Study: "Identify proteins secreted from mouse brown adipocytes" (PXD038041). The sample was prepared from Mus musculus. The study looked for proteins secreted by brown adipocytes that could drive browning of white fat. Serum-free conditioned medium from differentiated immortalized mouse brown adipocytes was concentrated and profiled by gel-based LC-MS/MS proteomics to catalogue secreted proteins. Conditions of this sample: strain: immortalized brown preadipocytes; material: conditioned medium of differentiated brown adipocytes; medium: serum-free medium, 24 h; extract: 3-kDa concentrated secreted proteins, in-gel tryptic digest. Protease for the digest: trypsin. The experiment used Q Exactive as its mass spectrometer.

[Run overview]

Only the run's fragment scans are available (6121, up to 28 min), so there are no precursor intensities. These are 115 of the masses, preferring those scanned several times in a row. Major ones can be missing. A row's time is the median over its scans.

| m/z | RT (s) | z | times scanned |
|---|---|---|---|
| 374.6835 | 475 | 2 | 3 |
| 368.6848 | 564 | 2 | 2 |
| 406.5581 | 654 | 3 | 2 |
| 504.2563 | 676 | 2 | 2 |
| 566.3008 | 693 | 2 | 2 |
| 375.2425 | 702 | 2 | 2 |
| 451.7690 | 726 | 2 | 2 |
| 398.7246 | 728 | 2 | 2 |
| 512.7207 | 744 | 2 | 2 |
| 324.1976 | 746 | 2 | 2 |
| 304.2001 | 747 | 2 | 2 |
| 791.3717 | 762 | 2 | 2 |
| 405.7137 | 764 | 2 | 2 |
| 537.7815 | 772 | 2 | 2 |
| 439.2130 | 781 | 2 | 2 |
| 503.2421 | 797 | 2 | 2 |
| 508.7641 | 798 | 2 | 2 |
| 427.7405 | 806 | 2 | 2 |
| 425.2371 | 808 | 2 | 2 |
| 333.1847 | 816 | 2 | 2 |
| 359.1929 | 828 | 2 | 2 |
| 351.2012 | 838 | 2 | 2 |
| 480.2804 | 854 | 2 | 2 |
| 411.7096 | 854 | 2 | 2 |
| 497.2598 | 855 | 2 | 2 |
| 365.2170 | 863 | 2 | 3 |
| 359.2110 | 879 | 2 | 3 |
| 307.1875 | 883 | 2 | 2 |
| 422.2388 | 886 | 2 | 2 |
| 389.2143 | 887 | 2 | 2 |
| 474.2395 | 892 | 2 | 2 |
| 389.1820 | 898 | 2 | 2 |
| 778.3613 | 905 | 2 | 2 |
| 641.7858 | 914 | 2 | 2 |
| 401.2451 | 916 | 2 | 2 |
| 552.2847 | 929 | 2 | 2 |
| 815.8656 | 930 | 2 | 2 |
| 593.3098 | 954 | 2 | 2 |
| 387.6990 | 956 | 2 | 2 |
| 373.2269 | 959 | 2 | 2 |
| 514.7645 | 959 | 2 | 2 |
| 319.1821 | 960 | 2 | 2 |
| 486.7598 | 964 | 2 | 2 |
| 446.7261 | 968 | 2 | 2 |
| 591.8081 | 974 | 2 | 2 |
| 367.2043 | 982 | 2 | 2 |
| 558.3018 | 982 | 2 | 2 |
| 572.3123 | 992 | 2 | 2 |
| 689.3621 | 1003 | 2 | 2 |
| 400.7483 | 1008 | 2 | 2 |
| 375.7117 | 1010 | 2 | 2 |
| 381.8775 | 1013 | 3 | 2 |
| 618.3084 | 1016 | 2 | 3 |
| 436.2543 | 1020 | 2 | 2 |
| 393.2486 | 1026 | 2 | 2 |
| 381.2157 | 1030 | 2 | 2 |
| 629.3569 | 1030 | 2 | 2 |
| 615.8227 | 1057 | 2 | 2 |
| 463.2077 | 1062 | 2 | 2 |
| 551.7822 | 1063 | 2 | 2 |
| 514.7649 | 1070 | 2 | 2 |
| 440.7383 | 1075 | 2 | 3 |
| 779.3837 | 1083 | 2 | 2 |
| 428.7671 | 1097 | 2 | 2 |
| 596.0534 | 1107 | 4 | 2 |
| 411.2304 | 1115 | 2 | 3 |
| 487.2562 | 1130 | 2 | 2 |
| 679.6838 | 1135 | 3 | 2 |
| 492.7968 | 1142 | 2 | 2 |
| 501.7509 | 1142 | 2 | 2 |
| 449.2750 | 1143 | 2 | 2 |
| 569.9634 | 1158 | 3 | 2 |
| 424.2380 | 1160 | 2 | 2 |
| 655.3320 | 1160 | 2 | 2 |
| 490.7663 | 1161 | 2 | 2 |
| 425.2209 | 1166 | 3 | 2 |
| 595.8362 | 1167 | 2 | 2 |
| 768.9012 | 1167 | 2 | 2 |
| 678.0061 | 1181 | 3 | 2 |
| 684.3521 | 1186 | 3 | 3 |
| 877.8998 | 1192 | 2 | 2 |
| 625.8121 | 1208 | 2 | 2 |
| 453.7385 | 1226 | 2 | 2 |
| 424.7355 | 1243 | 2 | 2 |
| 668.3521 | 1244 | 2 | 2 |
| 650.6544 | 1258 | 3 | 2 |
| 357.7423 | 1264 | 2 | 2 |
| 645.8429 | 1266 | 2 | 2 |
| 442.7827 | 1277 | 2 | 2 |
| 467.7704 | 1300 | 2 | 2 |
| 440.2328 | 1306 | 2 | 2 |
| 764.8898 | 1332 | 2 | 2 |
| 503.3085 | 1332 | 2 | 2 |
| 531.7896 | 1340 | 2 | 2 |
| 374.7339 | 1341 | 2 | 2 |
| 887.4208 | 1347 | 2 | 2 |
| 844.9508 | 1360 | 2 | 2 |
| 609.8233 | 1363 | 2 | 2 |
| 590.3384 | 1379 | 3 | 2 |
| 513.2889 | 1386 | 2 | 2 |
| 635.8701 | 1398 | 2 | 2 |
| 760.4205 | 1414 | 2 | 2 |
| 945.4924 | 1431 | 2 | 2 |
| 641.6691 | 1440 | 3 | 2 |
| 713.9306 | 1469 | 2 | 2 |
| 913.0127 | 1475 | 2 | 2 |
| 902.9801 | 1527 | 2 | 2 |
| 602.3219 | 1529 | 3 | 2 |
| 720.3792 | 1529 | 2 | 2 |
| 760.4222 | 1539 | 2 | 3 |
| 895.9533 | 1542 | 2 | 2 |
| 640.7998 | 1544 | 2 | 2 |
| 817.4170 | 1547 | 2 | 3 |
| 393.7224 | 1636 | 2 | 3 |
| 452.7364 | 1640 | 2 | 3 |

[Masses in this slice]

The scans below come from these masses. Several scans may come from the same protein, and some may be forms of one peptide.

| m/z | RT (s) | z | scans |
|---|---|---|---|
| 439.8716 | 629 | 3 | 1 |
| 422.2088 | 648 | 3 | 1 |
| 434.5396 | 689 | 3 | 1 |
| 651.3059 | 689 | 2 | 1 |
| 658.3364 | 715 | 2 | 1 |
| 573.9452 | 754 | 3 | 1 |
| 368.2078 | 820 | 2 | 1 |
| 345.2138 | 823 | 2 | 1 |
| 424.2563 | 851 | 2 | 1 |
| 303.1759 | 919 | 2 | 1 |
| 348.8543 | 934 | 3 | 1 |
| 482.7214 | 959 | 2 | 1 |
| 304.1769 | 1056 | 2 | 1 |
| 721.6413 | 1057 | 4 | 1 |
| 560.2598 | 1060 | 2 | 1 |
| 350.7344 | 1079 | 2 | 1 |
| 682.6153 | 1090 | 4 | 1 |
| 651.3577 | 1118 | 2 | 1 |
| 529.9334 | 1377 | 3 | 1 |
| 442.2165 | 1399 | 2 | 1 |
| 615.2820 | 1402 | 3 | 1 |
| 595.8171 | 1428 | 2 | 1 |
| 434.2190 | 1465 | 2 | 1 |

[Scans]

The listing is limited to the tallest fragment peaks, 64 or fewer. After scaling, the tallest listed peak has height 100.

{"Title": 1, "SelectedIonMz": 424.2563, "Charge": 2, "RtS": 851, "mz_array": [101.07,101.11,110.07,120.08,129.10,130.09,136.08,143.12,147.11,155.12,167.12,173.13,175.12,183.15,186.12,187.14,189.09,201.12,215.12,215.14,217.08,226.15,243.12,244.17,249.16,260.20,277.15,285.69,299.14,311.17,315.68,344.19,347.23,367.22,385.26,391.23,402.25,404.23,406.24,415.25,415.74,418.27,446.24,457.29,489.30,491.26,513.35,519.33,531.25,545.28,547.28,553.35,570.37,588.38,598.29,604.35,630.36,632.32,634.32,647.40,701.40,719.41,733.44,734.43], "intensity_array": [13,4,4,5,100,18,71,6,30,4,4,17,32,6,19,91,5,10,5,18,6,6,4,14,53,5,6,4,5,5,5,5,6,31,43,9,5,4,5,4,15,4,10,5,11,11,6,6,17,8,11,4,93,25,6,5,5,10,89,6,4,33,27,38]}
Labelled peaks:
  147.11 y1 +K
  260.20 y2 +I
  347.23 y3 +S
  418.27 y4 +A
  489.30 y5 +A
  588.38 y6 +V
  719.41 y7 +M
  701.40 b7
  129.10 y1-H2O
  130.09 y1-NH3
  201.12 y4-NH3++
  243.12 b2-NH3
  101.11 a1
  415.25 precursor-H2O++
  415.74 precursor-NH3++
Top hit: KMVAASIK [high]

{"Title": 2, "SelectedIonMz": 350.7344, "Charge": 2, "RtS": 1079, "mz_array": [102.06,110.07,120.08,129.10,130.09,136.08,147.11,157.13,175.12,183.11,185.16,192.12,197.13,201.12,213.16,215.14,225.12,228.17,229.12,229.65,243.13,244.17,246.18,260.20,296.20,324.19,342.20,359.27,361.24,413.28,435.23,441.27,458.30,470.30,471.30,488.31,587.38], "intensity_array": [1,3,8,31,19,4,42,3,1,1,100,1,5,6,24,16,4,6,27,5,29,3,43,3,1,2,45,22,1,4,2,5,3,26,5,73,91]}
Labelled peaks: -
Top hit: unidentified

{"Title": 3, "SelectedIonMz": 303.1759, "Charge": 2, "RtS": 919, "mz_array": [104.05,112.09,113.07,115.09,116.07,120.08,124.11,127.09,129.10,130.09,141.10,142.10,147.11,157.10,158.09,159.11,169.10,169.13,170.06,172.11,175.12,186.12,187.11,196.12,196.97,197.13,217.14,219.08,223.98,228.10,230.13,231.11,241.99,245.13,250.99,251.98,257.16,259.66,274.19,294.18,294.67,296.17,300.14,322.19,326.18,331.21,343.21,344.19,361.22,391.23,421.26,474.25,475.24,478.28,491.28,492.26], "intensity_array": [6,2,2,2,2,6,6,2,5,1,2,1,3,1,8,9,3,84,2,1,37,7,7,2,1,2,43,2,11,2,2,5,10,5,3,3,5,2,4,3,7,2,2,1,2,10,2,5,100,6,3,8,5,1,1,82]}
Labelled peaks: -
Top hit: no reliable match

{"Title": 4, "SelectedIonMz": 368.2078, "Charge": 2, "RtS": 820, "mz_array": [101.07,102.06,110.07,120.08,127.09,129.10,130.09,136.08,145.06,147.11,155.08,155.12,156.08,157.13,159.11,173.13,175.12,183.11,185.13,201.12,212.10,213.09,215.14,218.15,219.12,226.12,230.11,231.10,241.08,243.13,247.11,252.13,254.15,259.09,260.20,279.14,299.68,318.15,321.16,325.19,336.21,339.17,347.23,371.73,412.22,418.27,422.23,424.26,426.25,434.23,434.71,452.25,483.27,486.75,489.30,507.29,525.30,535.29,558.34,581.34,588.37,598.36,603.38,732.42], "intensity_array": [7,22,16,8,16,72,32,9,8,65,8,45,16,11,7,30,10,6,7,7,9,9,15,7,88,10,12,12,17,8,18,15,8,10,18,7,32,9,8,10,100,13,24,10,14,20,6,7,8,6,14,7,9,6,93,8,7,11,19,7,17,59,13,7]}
Relative to scan 1, this peptide measures about 112.10 Da lighter. Shared peaks include that scan's y1, y2, y3, y4, y5 and y6.
Labelled peaks:
  147.11 y1 +K
  260.20 y2 +I
  347.23 y3 +S
  418.27 y4 +A
  489.30 y5 +A
  588.37 y6 +V
  247.11 b2 +M(ox)V
  318.15 b3 +A
  129.10 y1-H2O
  130.09 y1-NH3
  201.12 y4-NH3++
  183.11 b2-CH4SO
  254.15 b3-CH4SO
  325.19 b4-CH4SO
  412.22 b5-CH4SO
  525.30 b6-CH4SO
  219.12 a2
  336.21 precursor-CH4SO++
  212.10 internal AAS-H2O
  230.11 internal AAS
Top hit: M(ox)VAASIK [high]

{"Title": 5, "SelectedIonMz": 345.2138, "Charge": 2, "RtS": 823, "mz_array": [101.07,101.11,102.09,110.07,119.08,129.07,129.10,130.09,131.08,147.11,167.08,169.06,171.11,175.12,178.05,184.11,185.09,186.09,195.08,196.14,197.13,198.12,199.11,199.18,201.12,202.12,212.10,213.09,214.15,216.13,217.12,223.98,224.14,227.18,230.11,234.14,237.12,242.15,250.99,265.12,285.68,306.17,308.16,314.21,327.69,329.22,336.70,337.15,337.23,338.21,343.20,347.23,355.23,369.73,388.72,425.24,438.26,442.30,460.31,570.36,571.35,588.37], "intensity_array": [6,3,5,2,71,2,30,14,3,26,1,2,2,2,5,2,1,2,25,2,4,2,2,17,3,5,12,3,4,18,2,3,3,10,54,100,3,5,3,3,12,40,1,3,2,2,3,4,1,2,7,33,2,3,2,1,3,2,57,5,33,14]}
Labelled peaks:
  147.11 y1 +K
  234.14 y2 +S
  347.23 y3 +L
  460.31 y4 +L
  129.07 b2 +GA
  230.11 b3 +T
  343.20 b4 +L
  129.10 y1-H2O
  130.09 y1-NH3
  216.13 y2-H2O
  217.12 y2-NH3
  329.22 y3-H2O
  442.30 y4-H2O
  212.10 b3-H2O
  101.07 a2
  202.12 a3
  336.70 precursor-NH3++
  199.18 internal LL-CO
  201.12 internal LS
  227.18 internal LL
  314.21 internal LLS
  101.11 imm K
Top hit: GATLLSK [fairly high]

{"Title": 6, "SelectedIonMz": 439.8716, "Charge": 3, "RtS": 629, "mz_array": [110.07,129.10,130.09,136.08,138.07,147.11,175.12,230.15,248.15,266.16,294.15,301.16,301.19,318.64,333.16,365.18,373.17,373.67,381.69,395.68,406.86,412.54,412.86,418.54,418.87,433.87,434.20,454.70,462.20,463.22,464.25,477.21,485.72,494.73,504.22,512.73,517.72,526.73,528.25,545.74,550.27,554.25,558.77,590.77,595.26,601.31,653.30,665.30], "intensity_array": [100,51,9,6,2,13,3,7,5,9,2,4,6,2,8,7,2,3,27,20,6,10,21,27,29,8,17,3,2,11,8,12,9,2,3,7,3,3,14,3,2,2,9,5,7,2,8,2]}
Labelled peaks:
  147.11 y1 +K
  294.15 y2 +M(ox)
  365.18 y3 +A
  528.25 y4 +Y
  665.30 y5 +H
  333.16 y5++
  462.20 y8++ +SGN
  526.73 y9++ +E
  590.77 y10++ +K
  266.16 b2 +HK
  653.30 b6
  395.68 b7++ +H
  477.21 b8++ +Y
  512.73 b9++ +A
  129.10 y1-H2O
  130.09 y1-NH3
  230.15 y2-CH4SO
  301.19 y3-CH4SO
  464.25 y4-CH4SO
  601.31 y5-CH4SO
  301.16 y5-CH4SO++
  494.73 y9-CH4SO++
  517.72 y9-H2O++
  558.77 y10-CH4SO++
  248.15 b2-H2O
  318.64 b6-NH3++
  504.22 b9-NH3++
  418.54 precursor-CH4SO+++
  433.87 precursor-H2O+++
  434.20 precursor-NH3+++
  110.07 imm H
  136.08 imm Y
  418.87 precursor-CH4SO+++ 13C
Top hit: HKESGNHYAM(ox)K [high]

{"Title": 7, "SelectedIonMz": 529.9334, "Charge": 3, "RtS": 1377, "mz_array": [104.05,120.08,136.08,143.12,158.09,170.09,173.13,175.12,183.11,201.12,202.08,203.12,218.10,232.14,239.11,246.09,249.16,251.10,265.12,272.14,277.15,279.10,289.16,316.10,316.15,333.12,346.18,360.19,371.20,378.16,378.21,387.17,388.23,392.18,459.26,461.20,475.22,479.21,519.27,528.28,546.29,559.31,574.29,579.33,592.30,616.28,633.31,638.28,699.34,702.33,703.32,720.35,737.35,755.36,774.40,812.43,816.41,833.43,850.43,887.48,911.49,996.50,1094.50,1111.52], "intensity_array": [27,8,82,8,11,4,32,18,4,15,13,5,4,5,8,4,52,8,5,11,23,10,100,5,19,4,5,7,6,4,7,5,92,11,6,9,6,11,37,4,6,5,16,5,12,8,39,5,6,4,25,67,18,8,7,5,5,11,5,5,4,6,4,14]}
Labelled peaks:
  175.12 y1 +R
  232.14 y2 +G
  289.16 y3 +G
  388.23 y4 +V
  519.27 y5 +M
  633.31 y6 +N
  720.35 y7 +S
  833.43 y8 +L
  996.50 y9 +Y
  1111.52 y10 +D
  277.15 b2 +LY
  592.30 b5 +TVD
  755.36 b6 +Y
  158.09 y1-NH3
  272.14 y3-NH3
  371.20 y4-NH3
  616.28 y6-NH3
  702.33 y7-H2O
  703.32 y7-NH3
  816.41 y8-NH3
  1094.50 y10-NH3
  360.19 b3-H2O
  459.26 b4-H2O
  574.29 b5-H2O
  737.35 b6-H2O
  850.43 b7-H2O
  249.16 a2
  173.13 internal TV-CO
  183.11 internal TV-H2O
  201.12 internal TV
  202.08 internal SN
  218.10 internal NM-CO
  246.09 internal NM
  251.10 internal DY-CO
  265.12 internal YT
  279.10 internal DY
  316.15 internal TVD
  333.12 internal SNM
  392.18 internal DYL
  479.21 internal YTVD
  104.05 imm M
  136.08 imm Y
Top hit: LYTVDYLSNMVGGR [high]

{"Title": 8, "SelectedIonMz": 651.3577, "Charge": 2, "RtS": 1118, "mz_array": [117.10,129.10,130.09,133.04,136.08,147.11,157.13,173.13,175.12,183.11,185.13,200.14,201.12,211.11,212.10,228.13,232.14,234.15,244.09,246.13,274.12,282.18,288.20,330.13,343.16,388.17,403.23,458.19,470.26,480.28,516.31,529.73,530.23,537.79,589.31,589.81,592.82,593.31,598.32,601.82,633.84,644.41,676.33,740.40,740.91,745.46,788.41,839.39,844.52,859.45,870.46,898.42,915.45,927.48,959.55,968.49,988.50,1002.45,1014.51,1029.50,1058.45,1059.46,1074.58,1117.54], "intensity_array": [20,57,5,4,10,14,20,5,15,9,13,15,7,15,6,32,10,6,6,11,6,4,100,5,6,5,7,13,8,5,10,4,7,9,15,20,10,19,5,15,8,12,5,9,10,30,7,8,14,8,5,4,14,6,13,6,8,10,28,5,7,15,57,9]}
Labelled peaks:
  175.12 y1 +R
  288.20 y2 +L
  403.23 y3 +D
  516.31 y4 +L
  644.41 y5 +K
  745.46 y6 +T
  844.52 y7 +V
  959.55 y8 +D
  480.28 y8++
  1074.58 y9 +D
  537.79 y9++
  601.82 y10++ +Q
  228.13 b2 +VQ
  343.16 b3 +D
  458.19 b4 +D
  1014.51 b9
  592.82 y10-H2O++
  593.31 y10-NH3++
  211.11 b2-NH3
  200.14 a2
  173.13 internal VT-CO
  183.11 internal VT-H2O
  201.12 internal VT
  244.09 internal QD
  330.13 internal DDV
Top hit: VQDDVTKLDLR [high]

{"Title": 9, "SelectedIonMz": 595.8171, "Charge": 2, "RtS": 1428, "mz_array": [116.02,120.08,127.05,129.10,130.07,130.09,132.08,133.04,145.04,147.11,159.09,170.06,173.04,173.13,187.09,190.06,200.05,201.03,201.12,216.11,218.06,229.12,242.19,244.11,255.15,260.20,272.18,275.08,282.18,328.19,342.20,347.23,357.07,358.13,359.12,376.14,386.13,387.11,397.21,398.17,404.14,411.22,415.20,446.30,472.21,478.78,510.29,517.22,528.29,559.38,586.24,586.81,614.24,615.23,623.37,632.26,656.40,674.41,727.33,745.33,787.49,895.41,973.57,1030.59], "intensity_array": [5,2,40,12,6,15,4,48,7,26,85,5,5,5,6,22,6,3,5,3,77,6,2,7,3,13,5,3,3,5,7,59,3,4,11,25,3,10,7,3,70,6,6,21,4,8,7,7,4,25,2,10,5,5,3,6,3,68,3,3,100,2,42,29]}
Labelled peaks:
  147.11 y1 +K
  260.20 y2 +L
  347.23 y3 +S
  446.30 y4 +V
  559.38 y5 +L
  674.41 y6 +D
  787.49 y7 +L
  973.57 y8 +W
  1030.59 y9 +G
  218.06 b2 +C(cam)G
  404.14 b3 +W
  517.22 b4 +L
  632.26 b5 +D
  745.33 b6 +L
  129.10 y1-H2O
  130.09 y1-NH3
  242.19 y2-H2O
  656.40 y6-H2O
  478.78 y8-NH3++
  200.05 b2-H2O
  386.13 b3-H2O
  614.24 b5-H2O
  727.33 b6-H2O
  133.04 a1
  190.06 a2
  376.14 a3
  586.81 precursor-H2O++
  173.13 internal SL-CO
  201.12 internal SL
  216.11 internal GW-CO
  229.12 internal LD
  244.11 internal GW
  328.19 internal DLV
  342.20 internal LDL
  415.20 internal WLD
  159.09 imm W
Top hit: C(cam)GWLDLVSLK [high]

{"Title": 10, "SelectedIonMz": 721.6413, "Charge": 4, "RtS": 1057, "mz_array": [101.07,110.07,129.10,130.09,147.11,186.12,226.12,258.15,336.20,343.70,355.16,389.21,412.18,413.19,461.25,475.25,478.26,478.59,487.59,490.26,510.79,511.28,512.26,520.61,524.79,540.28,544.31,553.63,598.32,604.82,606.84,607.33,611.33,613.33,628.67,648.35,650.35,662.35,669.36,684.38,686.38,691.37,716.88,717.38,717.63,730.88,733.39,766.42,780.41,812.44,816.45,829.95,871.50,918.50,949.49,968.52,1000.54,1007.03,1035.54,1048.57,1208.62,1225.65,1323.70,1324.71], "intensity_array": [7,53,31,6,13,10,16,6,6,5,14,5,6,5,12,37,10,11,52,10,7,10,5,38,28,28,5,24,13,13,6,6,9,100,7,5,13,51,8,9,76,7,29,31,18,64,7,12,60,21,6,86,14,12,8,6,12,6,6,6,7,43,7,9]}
Labelled peaks:
  147.11 y1 +K
  389.21 y3 +NQ
  490.26 y4 +T
  686.38 y6 +PV
  343.70 y6++
  871.50 y8 +GK
  1000.54 y9 +E
  1225.65 y11 +PQ
  1324.71 y12 +V
  918.50 y16++
  691.37 y18+++ +HV
  684.38 b7
  812.44 b8 +Q
  949.49 b9 +H
  475.25 b9++
  1048.57 b10 +V
  524.79 b10++
  598.32 b11++ +F
  1323.70 b12 +Q
  662.35 b12++
  730.88 b13++ +H
  487.59 b13+++
  780.41 b14++ +V
  520.61 b14+++
  829.95 b15++ +V
  553.63 b15+++
  628.67 b17+++ +PQ
  1007.03 b18++ +E
  1035.54 b19++ +G
  733.39 b20+++ +K
  129.10 y1-H2O
  130.09 y1-NH3
  258.15 y2-NH3
  669.36 y6-NH3
  1208.62 y11-NH3
  604.82 y11-NH3++
  717.38 precursor-NH3++++
  186.12 internal GK
  226.12 internal PQ
  336.20 internal HVV
  355.16 internal PQE
  512.26 internal QHVF
  540.28 internal PQEGK
  101.07 imm Q
  110.07 imm H
  717.63 precursor-NH3++++ 13C
Top hit: RATVQGAQHVFQHVVPQEGKPVTNQK [high]

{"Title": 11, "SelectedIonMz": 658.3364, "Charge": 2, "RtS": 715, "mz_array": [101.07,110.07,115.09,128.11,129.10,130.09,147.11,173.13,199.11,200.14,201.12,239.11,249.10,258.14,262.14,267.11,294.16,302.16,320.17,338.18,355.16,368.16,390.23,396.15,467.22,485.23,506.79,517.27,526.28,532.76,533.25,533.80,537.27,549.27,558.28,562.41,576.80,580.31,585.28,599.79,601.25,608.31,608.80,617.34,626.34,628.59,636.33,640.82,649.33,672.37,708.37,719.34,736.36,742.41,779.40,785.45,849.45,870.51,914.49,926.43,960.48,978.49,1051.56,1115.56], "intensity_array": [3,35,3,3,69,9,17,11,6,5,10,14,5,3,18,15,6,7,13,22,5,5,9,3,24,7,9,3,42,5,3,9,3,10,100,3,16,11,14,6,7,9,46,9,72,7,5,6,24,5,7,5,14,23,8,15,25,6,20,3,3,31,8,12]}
Labelled peaks:
  147.11 y1 +K
  262.14 y2 +D
  390.23 y3 +K
  537.27 y4 +M(ox)
  608.31 y5 +A
  736.36 y6 +Q
  849.45 y7 +L
  978.49 y8 +E
  1115.56 y9 +H
  558.28 y9++
  608.80 y10++ +T
  201.12 b2 +VT
  338.18 b3 +H
  467.22 b4 +E
  580.31 b5 +L
  708.37 b6 +Q
  779.40 b7 +A
  585.28 b10++ +M(ox)KD
  129.10 y1-H2O
  130.09 y1-NH3
  672.37 y6-CH4SO
  719.34 y6-NH3
  785.45 y7-CH4SO
  914.49 y8-CH4SO
  960.48 y8-H2O
  1051.56 y9-CH4SO
  526.28 y9-CH4SO++
  549.27 y9-H2O++
  576.80 y10-CH4SO++
  599.79 y10-H2O++
  320.17 b3-H2O
  173.13 a2
  626.34 precursor-CH4SO++
  649.33 precursor-H2O++
  239.11 internal TH
  249.10 internal HE-H2O
  267.11 internal HE
  368.16 internal THE
  101.07 imm Q
  110.07 imm H
Top hit: VTHELQAM(ox)KDK [high]

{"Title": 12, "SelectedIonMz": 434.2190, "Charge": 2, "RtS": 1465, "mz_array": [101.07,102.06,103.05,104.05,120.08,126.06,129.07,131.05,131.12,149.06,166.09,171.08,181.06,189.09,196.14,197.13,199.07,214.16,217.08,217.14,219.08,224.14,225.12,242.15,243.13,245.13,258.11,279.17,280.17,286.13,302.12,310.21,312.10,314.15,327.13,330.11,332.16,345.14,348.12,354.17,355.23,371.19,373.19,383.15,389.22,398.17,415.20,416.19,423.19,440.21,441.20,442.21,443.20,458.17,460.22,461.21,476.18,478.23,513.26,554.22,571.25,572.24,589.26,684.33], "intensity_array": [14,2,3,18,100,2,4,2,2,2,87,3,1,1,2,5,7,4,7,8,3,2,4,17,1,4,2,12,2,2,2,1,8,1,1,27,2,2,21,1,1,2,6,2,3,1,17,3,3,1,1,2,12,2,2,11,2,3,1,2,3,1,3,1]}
Labelled peaks:
  166.09 y1 +F
  279.17 y2 +L
  217.08 b2 +ES
  348.12 b3 +M
  461.21 b4 +I
  589.26 b5 +Q
  389.22 y3-H2O
  199.07 b2-H2O
  330.11 b3-H2O
  443.20 b4-H2O
  571.25 b5-H2O
  572.24 b5-NH3
  684.33 b6-H2O
  102.06 a1
  189.09 a2
  214.16 internal IQ-CO
  217.14 internal MI-CO
  219.08 internal SM
  242.15 internal IQ
  245.13 internal MI
  314.15 internal SMI-H2O
  332.16 internal SMI
  355.23 internal IQL
  373.19 internal MIQ
  460.22 internal SMIQ
  101.07 imm Q
  104.05 imm M
  120.08 imm F
Top hit: ESMIQLF [high]

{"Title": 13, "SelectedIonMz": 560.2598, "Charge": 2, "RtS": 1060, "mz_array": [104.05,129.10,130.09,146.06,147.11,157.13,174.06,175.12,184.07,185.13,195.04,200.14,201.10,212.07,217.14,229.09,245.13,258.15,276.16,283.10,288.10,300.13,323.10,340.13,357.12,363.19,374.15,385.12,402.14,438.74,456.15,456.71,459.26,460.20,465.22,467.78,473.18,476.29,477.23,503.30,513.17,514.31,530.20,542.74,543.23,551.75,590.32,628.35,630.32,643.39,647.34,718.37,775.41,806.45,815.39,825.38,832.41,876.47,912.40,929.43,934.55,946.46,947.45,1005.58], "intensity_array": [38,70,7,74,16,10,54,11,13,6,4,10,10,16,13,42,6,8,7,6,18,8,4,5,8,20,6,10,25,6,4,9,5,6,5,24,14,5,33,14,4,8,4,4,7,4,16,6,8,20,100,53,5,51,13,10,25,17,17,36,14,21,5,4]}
Labelled peaks:
  147.11 y1 +K
  276.16 y2 +E
  363.19 y3 +S
  477.23 y4 +N
  590.32 y5 +L
  647.34 y6 +G
  718.37 y7 +A
  832.41 y8 +N
  946.46 y9 +N
  174.06 b1 +(ac)-M
  288.10 b2 +N
  402.14 b3 +N
  473.18 b4 +A
  530.20 b5 +G
  129.10 y1-H2O
  130.09 y1-NH3
  258.15 y2-H2O
  460.20 y4-NH3
  815.39 y8-NH3
  929.43 y9-NH3
  465.22 y9-NH3++
  385.12 b3-NH3
  456.15 b4-NH3
  513.17 b5-NH3
  146.06 a1
  374.15 a3
  551.75 precursor-NH3++
  201.10 internal NN-CO
  229.09 internal NN
  300.13 internal NNA
  104.05 imm M
Top hit: (ac)-MNNAGLNSEK [high]

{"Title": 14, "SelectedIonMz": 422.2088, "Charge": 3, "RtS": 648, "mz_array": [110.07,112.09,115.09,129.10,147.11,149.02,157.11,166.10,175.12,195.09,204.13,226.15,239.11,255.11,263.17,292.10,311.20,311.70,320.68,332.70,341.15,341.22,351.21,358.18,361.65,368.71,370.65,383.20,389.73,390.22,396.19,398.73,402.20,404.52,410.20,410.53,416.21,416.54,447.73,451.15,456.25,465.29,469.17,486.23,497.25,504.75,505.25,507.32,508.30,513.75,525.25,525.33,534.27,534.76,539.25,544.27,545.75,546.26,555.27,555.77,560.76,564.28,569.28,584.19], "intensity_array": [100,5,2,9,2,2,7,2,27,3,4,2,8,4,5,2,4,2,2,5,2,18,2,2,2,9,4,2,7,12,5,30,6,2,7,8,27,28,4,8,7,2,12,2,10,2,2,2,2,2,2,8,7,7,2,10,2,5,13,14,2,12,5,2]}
Labelled peaks:
  175.12 y1 +R
  525.33 y4 +PPR
  263.17 y4++
  341.22 y5++ +R
  398.73 y6++ +D
  456.25 y7++ +D
  513.75 y8++ +D
  564.28 y9++ +T
  239.11 b2 +HT
  469.17 b4 +DD
  584.19 b5 +D
  370.65 b6++ +R
  545.75 b9++ +PPR
  157.11 y1-H2O
  507.32 y4-H2O
  508.30 y4-NH3
  332.70 y5-NH3++
  389.73 y6-H2O++
  390.22 y6-NH3++
  447.73 y7-NH3++
  504.75 y8-H2O++
  505.25 y8-NH3++
  555.27 y9-H2O++
  555.77 y9-NH3++
  451.15 b4-H2O
  361.65 b6-H2O++
  416.21 precursor-H2O+++
  351.21 internal RPP
  110.07 imm H
  112.09 imm R-NH3
  416.54 precursor-H2O+++ 13C
Top hit: HTDDDRPPRR [high]

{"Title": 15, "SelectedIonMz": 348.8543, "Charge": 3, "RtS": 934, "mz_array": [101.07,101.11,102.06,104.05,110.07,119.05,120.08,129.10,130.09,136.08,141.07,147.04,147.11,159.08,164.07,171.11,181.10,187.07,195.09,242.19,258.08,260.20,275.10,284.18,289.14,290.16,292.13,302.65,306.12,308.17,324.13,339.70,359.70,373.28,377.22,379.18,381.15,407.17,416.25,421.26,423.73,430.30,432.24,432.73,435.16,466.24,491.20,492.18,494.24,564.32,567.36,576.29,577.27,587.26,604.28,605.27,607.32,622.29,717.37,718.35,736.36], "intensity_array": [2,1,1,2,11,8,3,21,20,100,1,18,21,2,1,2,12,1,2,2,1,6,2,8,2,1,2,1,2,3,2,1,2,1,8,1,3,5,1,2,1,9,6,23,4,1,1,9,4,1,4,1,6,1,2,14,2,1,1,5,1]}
Labelled peaks:
  147.11 y1 +K
  260.20 y2 +L
  373.28 y3 +L
  430.30 y4 +G
  567.36 y5 +H
  284.18 y5++
  377.22 y7++ +GE
  292.13 b2 +YQ
  129.10 y1-H2O
  130.09 y1-NH3
  242.19 y2-H2O
  339.70 y6-H2O++
  432.24 y8-H2O++
  432.73 y8-NH3++
  275.10 b2-NH3
  159.08 internal GE-CO
  171.11 internal GL
  187.07 internal GE
  195.09 internal HG
  306.12 internal GEH-H2O
  308.17 internal HGL
  324.13 internal GEH
  381.15 internal GEHG
  421.26 internal HGLL
  101.07 imm Q
  101.11 imm K
  102.06 imm E
  110.07 imm H
  136.08 imm Y
Top hit: YQGEHGLLK [high]

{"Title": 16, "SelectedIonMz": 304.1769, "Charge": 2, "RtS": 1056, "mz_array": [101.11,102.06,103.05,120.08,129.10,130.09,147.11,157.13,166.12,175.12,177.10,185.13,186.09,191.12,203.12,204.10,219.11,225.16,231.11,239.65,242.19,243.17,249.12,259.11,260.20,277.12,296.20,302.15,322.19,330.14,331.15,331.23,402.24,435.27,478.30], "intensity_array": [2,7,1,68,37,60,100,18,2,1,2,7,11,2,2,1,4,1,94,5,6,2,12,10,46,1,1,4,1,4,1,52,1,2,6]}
Labelled peaks: -
Top hit: none found

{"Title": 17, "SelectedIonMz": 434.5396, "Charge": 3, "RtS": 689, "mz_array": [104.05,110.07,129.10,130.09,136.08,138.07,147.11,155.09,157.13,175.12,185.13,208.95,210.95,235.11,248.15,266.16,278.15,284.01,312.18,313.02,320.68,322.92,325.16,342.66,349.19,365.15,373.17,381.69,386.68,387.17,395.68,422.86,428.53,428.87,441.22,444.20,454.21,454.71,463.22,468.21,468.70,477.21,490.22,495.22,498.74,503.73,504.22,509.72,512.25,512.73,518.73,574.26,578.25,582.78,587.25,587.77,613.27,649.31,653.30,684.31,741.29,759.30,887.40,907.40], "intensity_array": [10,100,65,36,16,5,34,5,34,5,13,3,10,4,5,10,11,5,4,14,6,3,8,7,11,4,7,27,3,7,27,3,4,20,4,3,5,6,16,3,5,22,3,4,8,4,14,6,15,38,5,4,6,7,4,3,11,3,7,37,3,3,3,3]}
Compared with scan 6, this peptide measures about 16.00 Da lighter. Recurring here: that scan's b2, b6, b7++, b8++, b9++ and y1. Shifted by that mass, divided by the ion's charge: that scan's y2 to 278.15, y3 to 349.19, y4 to 512.25, y5 to 649.31, y5++ to 325.16.
Labelled peaks:
  147.11 y1 +K
  278.15 y2 +M
  349.19 y3 +A
  512.25 y4 +Y
  649.31 y5 +H
  325.16 y5++
  907.40 y8 +SGN
  454.21 y8++
  518.73 y9++ +E
  582.78 y10++ +K
  266.16 b2 +HK
  653.30 b6
  395.68 b7++ +H
  477.21 b8++ +Y
  512.73 b9++ +A
  578.25 b10++ +M
  129.10 y1-H2O
  130.09 y1-NH3
  509.72 y9-H2O++
  574.26 y10-NH3++
  248.15 b2-H2O
  386.68 b7-H2O++
  387.17 b7-NH3++
  468.21 b8-H2O++
  468.70 b8-NH3++
  503.73 b9-H2O++
  504.22 b9-NH3++
  428.53 precursor-H2O+++
  428.87 precursor-NH3+++
  235.11 internal YA
  104.05 imm M
  110.07 imm H
  136.08 imm Y
  454.71 y8++ 13C
Top hit: HKESGNHYAMK [high]

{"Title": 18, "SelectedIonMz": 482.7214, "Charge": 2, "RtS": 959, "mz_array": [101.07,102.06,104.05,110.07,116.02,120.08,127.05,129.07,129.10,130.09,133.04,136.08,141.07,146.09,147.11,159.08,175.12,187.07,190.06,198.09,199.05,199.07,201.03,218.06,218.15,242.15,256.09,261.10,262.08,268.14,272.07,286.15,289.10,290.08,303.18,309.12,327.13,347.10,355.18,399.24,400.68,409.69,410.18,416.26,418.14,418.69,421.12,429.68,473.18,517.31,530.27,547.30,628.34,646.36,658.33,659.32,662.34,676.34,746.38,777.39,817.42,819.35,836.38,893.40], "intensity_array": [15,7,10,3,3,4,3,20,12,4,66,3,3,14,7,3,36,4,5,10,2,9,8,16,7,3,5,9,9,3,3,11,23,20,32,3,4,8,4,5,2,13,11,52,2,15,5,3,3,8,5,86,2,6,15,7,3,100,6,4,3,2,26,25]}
Labelled peaks:
  175.12 y1 +R
  303.18 y2 +Q
  416.26 y3 +L
  547.30 y4 +M
  676.34 y5 +E
  836.38 y6 +C(cam)
  418.69 y6++
  893.40 y7 +G
  129.07 b2 +AG
  289.10 b3 +C(cam)
  418.14 b4 +E
  286.15 y2-NH3
  399.24 y3-NH3
  530.27 y4-NH3
  658.33 y5-H2O
  659.32 y5-NH3
  819.35 y6-NH3
  409.69 y6-H2O++
  410.18 y6-NH3++
  101.07 a2
  261.10 a3
  190.06 internal GC(cam)-CO
  218.06 internal GC(cam)
  242.15 internal LQ
  262.08 internal C(cam)E-CO
  272.07 internal C(cam)E-H2O
  290.08 internal C(cam)E
  347.10 internal GC(cam)E
  421.12 internal C(cam)EM
  102.06 imm E
  104.05 imm M
  133.04 imm C(cam)
Top hit: AGC(cam)EMLQR [high]

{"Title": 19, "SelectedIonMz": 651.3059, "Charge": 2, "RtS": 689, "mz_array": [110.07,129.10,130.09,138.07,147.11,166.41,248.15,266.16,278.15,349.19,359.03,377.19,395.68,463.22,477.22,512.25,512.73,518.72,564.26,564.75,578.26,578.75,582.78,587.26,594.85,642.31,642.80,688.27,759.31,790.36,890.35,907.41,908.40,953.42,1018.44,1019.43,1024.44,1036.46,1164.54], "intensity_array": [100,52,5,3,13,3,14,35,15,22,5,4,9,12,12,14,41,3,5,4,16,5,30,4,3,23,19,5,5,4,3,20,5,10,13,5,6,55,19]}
The same neutral mass as scan 17, at another charge and at about the same time. Recurring here: that scan's b10++, y1, y2, y3, y4, y8, y9++ and y10++.
Labelled peaks:
  147.11 y1 +K
  278.15 y2 +M
  349.19 y3 +A
  512.25 y4 +Y
  907.41 y8
  1036.46 y9 +E
  518.72 y9++
  1164.54 y10 +K
  582.78 y10++
  266.16 b2 +HK
  790.36 b7
  395.68 b7++
  953.42 b8 +Y
  477.22 b8++
  1024.44 b9 +A
  512.73 b9++
  578.26 b10++ +M
  129.10 y1-H2O
  130.09 y1-NH3
  1018.44 y9-H2O
  1019.43 y9-NH3
  248.15 b2-H2O
  377.19 b3-H2O
  642.31 precursor-H2O++
  642.80 precursor-NH3++
  110.07 imm H
Top hit: HKESGNHYAMK [high]

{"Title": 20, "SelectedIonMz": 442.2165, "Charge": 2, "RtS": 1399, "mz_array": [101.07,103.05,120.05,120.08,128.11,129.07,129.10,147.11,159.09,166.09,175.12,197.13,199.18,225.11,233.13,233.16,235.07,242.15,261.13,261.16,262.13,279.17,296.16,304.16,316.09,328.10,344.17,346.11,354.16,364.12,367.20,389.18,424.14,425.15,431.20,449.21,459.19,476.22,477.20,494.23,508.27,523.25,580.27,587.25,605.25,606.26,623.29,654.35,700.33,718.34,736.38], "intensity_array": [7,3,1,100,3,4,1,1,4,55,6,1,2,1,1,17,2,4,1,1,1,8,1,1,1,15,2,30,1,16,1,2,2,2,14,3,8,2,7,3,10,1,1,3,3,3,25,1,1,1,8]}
Relative to scan 12, this peptide measures about 16.00 Da heavier. The peaks in common include that scan's y1 and y2. Moved by the same mass: scan 12's b3 to 364.12, b4 to 477.20.
Labelled peaks:
  166.09 y1 +F
  279.17 y2 +L
  364.12 b3 +ESM(ox)
  477.20 b4 +I
  718.34 b6 +QL
  261.16 y2-H2O
  346.11 b3-H2O
  459.19 b4-H2O
  587.25 b5-H2O
  654.35 b6-CH4SO
  700.33 b6-H2O
  449.21 a4
  233.13 internal M(ox)I-CO
  235.07 internal SM(ox)
  242.15 internal IQ
  261.13 internal M(ox)I
  389.18 internal M(ox)IQ
  476.22 internal SM(ox)IQ
  101.07 imm Q
  120.08 imm F
Top hit: ESM(ox)IQLF [high]

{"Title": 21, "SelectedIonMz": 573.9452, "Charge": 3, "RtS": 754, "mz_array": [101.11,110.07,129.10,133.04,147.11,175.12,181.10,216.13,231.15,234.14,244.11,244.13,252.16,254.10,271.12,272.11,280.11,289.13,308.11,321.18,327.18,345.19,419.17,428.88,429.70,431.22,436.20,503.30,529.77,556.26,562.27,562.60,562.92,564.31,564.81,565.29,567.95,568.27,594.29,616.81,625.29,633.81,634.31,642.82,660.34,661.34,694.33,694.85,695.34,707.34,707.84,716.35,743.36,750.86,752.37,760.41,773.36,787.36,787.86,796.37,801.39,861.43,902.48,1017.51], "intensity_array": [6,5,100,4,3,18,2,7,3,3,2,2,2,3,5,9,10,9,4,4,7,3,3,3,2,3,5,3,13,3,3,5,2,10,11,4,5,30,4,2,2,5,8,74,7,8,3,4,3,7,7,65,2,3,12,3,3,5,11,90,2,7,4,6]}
Labelled peaks:
  175.12 y1 +R
  503.30 y4 +ATR
  252.16 y4++
  529.77 y9++
  594.29 y10++ +E
  642.82 y11++ +P
  428.88 y11+++
  716.35 y12++ +F
  796.37 y13++ +C(cam)
  289.13 b2 +KC(cam)
  436.20 b3 +F
  773.36 b13++
  633.81 y11-H2O++
  634.31 y11-NH3++
  707.34 y12-H2O++
  707.84 y12-NH3++
  787.36 y13-H2O++
  787.86 y13-NH3++
  271.12 b2-H2O
  272.11 b2-NH3
  419.17 b3-NH3
  101.11 a1
  567.95 precursor-H2O+++
  568.27 precursor-NH3+++
  280.11 internal C(cam)F-CO
  308.11 internal C(cam)F
  110.07 imm H
  133.04 imm C(cam)
Top hit: KC(cam)FPESHTTEATRR [high]

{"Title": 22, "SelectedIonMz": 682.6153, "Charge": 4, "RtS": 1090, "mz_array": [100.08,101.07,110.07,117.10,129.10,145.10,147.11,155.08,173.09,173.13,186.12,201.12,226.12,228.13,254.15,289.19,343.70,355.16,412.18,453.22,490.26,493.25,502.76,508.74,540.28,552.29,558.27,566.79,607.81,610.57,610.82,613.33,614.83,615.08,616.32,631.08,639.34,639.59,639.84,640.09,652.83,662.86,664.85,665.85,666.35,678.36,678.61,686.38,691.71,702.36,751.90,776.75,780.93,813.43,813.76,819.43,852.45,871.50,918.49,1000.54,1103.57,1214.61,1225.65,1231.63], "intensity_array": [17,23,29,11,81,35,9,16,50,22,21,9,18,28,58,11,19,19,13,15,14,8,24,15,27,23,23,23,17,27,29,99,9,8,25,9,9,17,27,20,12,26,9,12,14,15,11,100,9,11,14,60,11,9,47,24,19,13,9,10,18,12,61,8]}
Against scan 10, the neutral mass is about 156.10 Da lighter. Recurring here: scan 10's y1, y4, y6, y6++, y8, y9, y11 and y16++. Shifted by that mass, divided by the ion's charge: scan 10's b13++ to 652.83 (b12++ here), b14++ to 702.36 (b13++ here), b15++ to 751.90 (b14++ here).
Labelled peaks:
  147.11 y1 +K
  490.26 y4 +TNQ
  686.38 y6 +PV
  343.70 y6++
  871.50 y8 +GK
  1000.54 y9 +E
  1225.65 y11 +PQ
  613.33 y11++
  662.86 y12++ +V
  780.93 y14++ +HV
  918.49 y16++ +FQ
  776.75 y21+++
  819.43 y22+++ +Q
  614.83 y22++++
  852.45 y23+++ +V
  639.59 y23++++
  664.85 y24++++ +T
  173.09 b2 +AT
  652.83 b12++
  702.36 b13++ +V
  751.90 b14++ +V
  129.10 y1-H2O
  155.08 b2-H2O
  254.15 b3-H2O
  145.10 a2
  678.36 precursor-NH3++++
  173.13 internal TV-CO
  186.12 internal GK
  201.12 internal TV
  226.12 internal PQ
  228.13 internal VQ
  355.16 internal PQE
  412.18 internal PQEG
  540.28 internal PQEGK
  101.07 imm Q
  110.07 imm H
  615.08 y22++++ 13C
  639.84 y23++++ 13C
  640.09 y23++++ 13C2
  678.61 precursor-NH3++++ 13C
Top hit: ATVQGAQHVFQHVVPQEGKPVTNQK [high]

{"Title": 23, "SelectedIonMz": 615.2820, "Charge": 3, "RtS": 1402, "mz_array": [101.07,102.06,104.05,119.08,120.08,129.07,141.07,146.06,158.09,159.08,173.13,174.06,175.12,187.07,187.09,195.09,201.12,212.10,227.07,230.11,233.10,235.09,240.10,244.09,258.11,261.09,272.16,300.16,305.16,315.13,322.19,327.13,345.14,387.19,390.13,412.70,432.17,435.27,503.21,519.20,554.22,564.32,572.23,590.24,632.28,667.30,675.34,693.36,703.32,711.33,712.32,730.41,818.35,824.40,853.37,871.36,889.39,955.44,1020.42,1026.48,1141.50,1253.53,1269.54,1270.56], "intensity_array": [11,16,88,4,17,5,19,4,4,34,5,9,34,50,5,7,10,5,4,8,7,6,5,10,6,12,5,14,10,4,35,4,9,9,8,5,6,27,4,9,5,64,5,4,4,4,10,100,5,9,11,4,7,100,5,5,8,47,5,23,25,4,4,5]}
Labelled peaks:
  175.12 y1 +R
  322.19 y2 +F
  435.27 y3 +I
  564.32 y4 +E
  693.36 y5 +E
  824.40 y6 +M
  412.70 y6++
  955.44 y7 +M
  1026.48 y8 +A
  1141.50 y9 +D
  187.07 b2 +GE
  300.16 b3 +I
  387.19 b4 +S
  703.32 b7 +STQ
  818.35 b8 +D
  889.39 b9 +A
  158.09 y1-NH3
  305.16 y2-NH3
  675.34 y5-H2O
  159.08 a2
  272.16 a3
  173.13 internal IS-CO
  201.12 internal IS
  212.10 internal TQ-H2O
  230.11 internal TQ
  233.10 internal ME-CO
  244.09 internal QD
  261.09 internal ME
  315.13 internal QDA
  327.13 internal TQD-H2O
  345.14 internal TQD
  390.13 internal MEE
  432.17 internal STQD
  101.07 imm Q
  102.06 imm E
  104.05 imm M
  120.08 imm F
Top hit: GEISSTQDAMMEEIFR [high]

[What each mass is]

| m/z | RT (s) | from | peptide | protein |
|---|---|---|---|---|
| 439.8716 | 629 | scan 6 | HKESGNHYAM(ox)K | Prkaca |
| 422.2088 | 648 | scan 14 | HTDDDRPPRR | Eif3a |
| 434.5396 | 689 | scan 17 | HKESGNHYAMK | Prkaca |
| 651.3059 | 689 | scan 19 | HKESGNHYAMK | Prkaca |
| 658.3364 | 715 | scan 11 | VTHELQAM(ox)KDK | Psmc3 |
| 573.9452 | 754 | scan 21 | KC(cam)FPESHTTEATRR | Blmh |
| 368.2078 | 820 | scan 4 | M(ox)VAASIK | Blmh |
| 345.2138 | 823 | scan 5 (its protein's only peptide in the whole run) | GATLLSK | Fam47e (rests on one peptide) |
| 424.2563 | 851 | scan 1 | KMVAASIK | Blmh |
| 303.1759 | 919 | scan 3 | unknown | - |
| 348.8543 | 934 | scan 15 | YQGEHGLLK | Trnt1 |
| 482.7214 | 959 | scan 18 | AGC(cam)EMLQR | Scrn2 |
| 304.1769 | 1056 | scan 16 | unknown | - |
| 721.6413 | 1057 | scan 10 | RATVQGAQHVFQHVVPQEGKPVTNQK | Blmh |
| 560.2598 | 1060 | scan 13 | (ac)-MNNAGLNSEK | Blmh |
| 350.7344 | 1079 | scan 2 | unknown | - |
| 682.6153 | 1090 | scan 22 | ATVQGAQHVFQHVVPQEGKPVTNQK | Blmh |
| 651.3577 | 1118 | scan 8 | VQDDVTKLDLR | Trnt1 |
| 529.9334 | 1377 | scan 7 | LYTVDYLSNMVGGR | Blmh |
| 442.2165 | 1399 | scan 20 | ESM(ox)IQLF | Adss2 (or a close relative) |
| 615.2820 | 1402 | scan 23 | GEISSTQDAMMEEIFR | Blmh |
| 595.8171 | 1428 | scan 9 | C(cam)GWLDLVSLK | Adss2 |
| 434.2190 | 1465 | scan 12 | ESMIQLF | Adss2 (or a close relative) |

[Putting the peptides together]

- Scans 1, 4, 7, 10, 13, 21, 22 and 23: 8 peptides of Bleomycin hydrolase (Blmh, Q8R016). These scans cover residues 1-10, 43-68, 163-176, 203-218, 283-296 and 310-317 of its 455 residues.
- Scans 8 and 15: 2 peptides of CCA tRNA nucleotidyltransferase 1, mitochondrial (Trnt1, Q8K1J6). These scans cover residues 302-312 and 368-376 of its 434 residues.
- Scans 9, 12 and 20: 2 peptides of Adenylosuccinate synthetase isozyme 2 (Adss2, P46664). These scans cover residues 338-347 and 450-456 of its 456 residues. 1 of the peptides could also come from a close relative.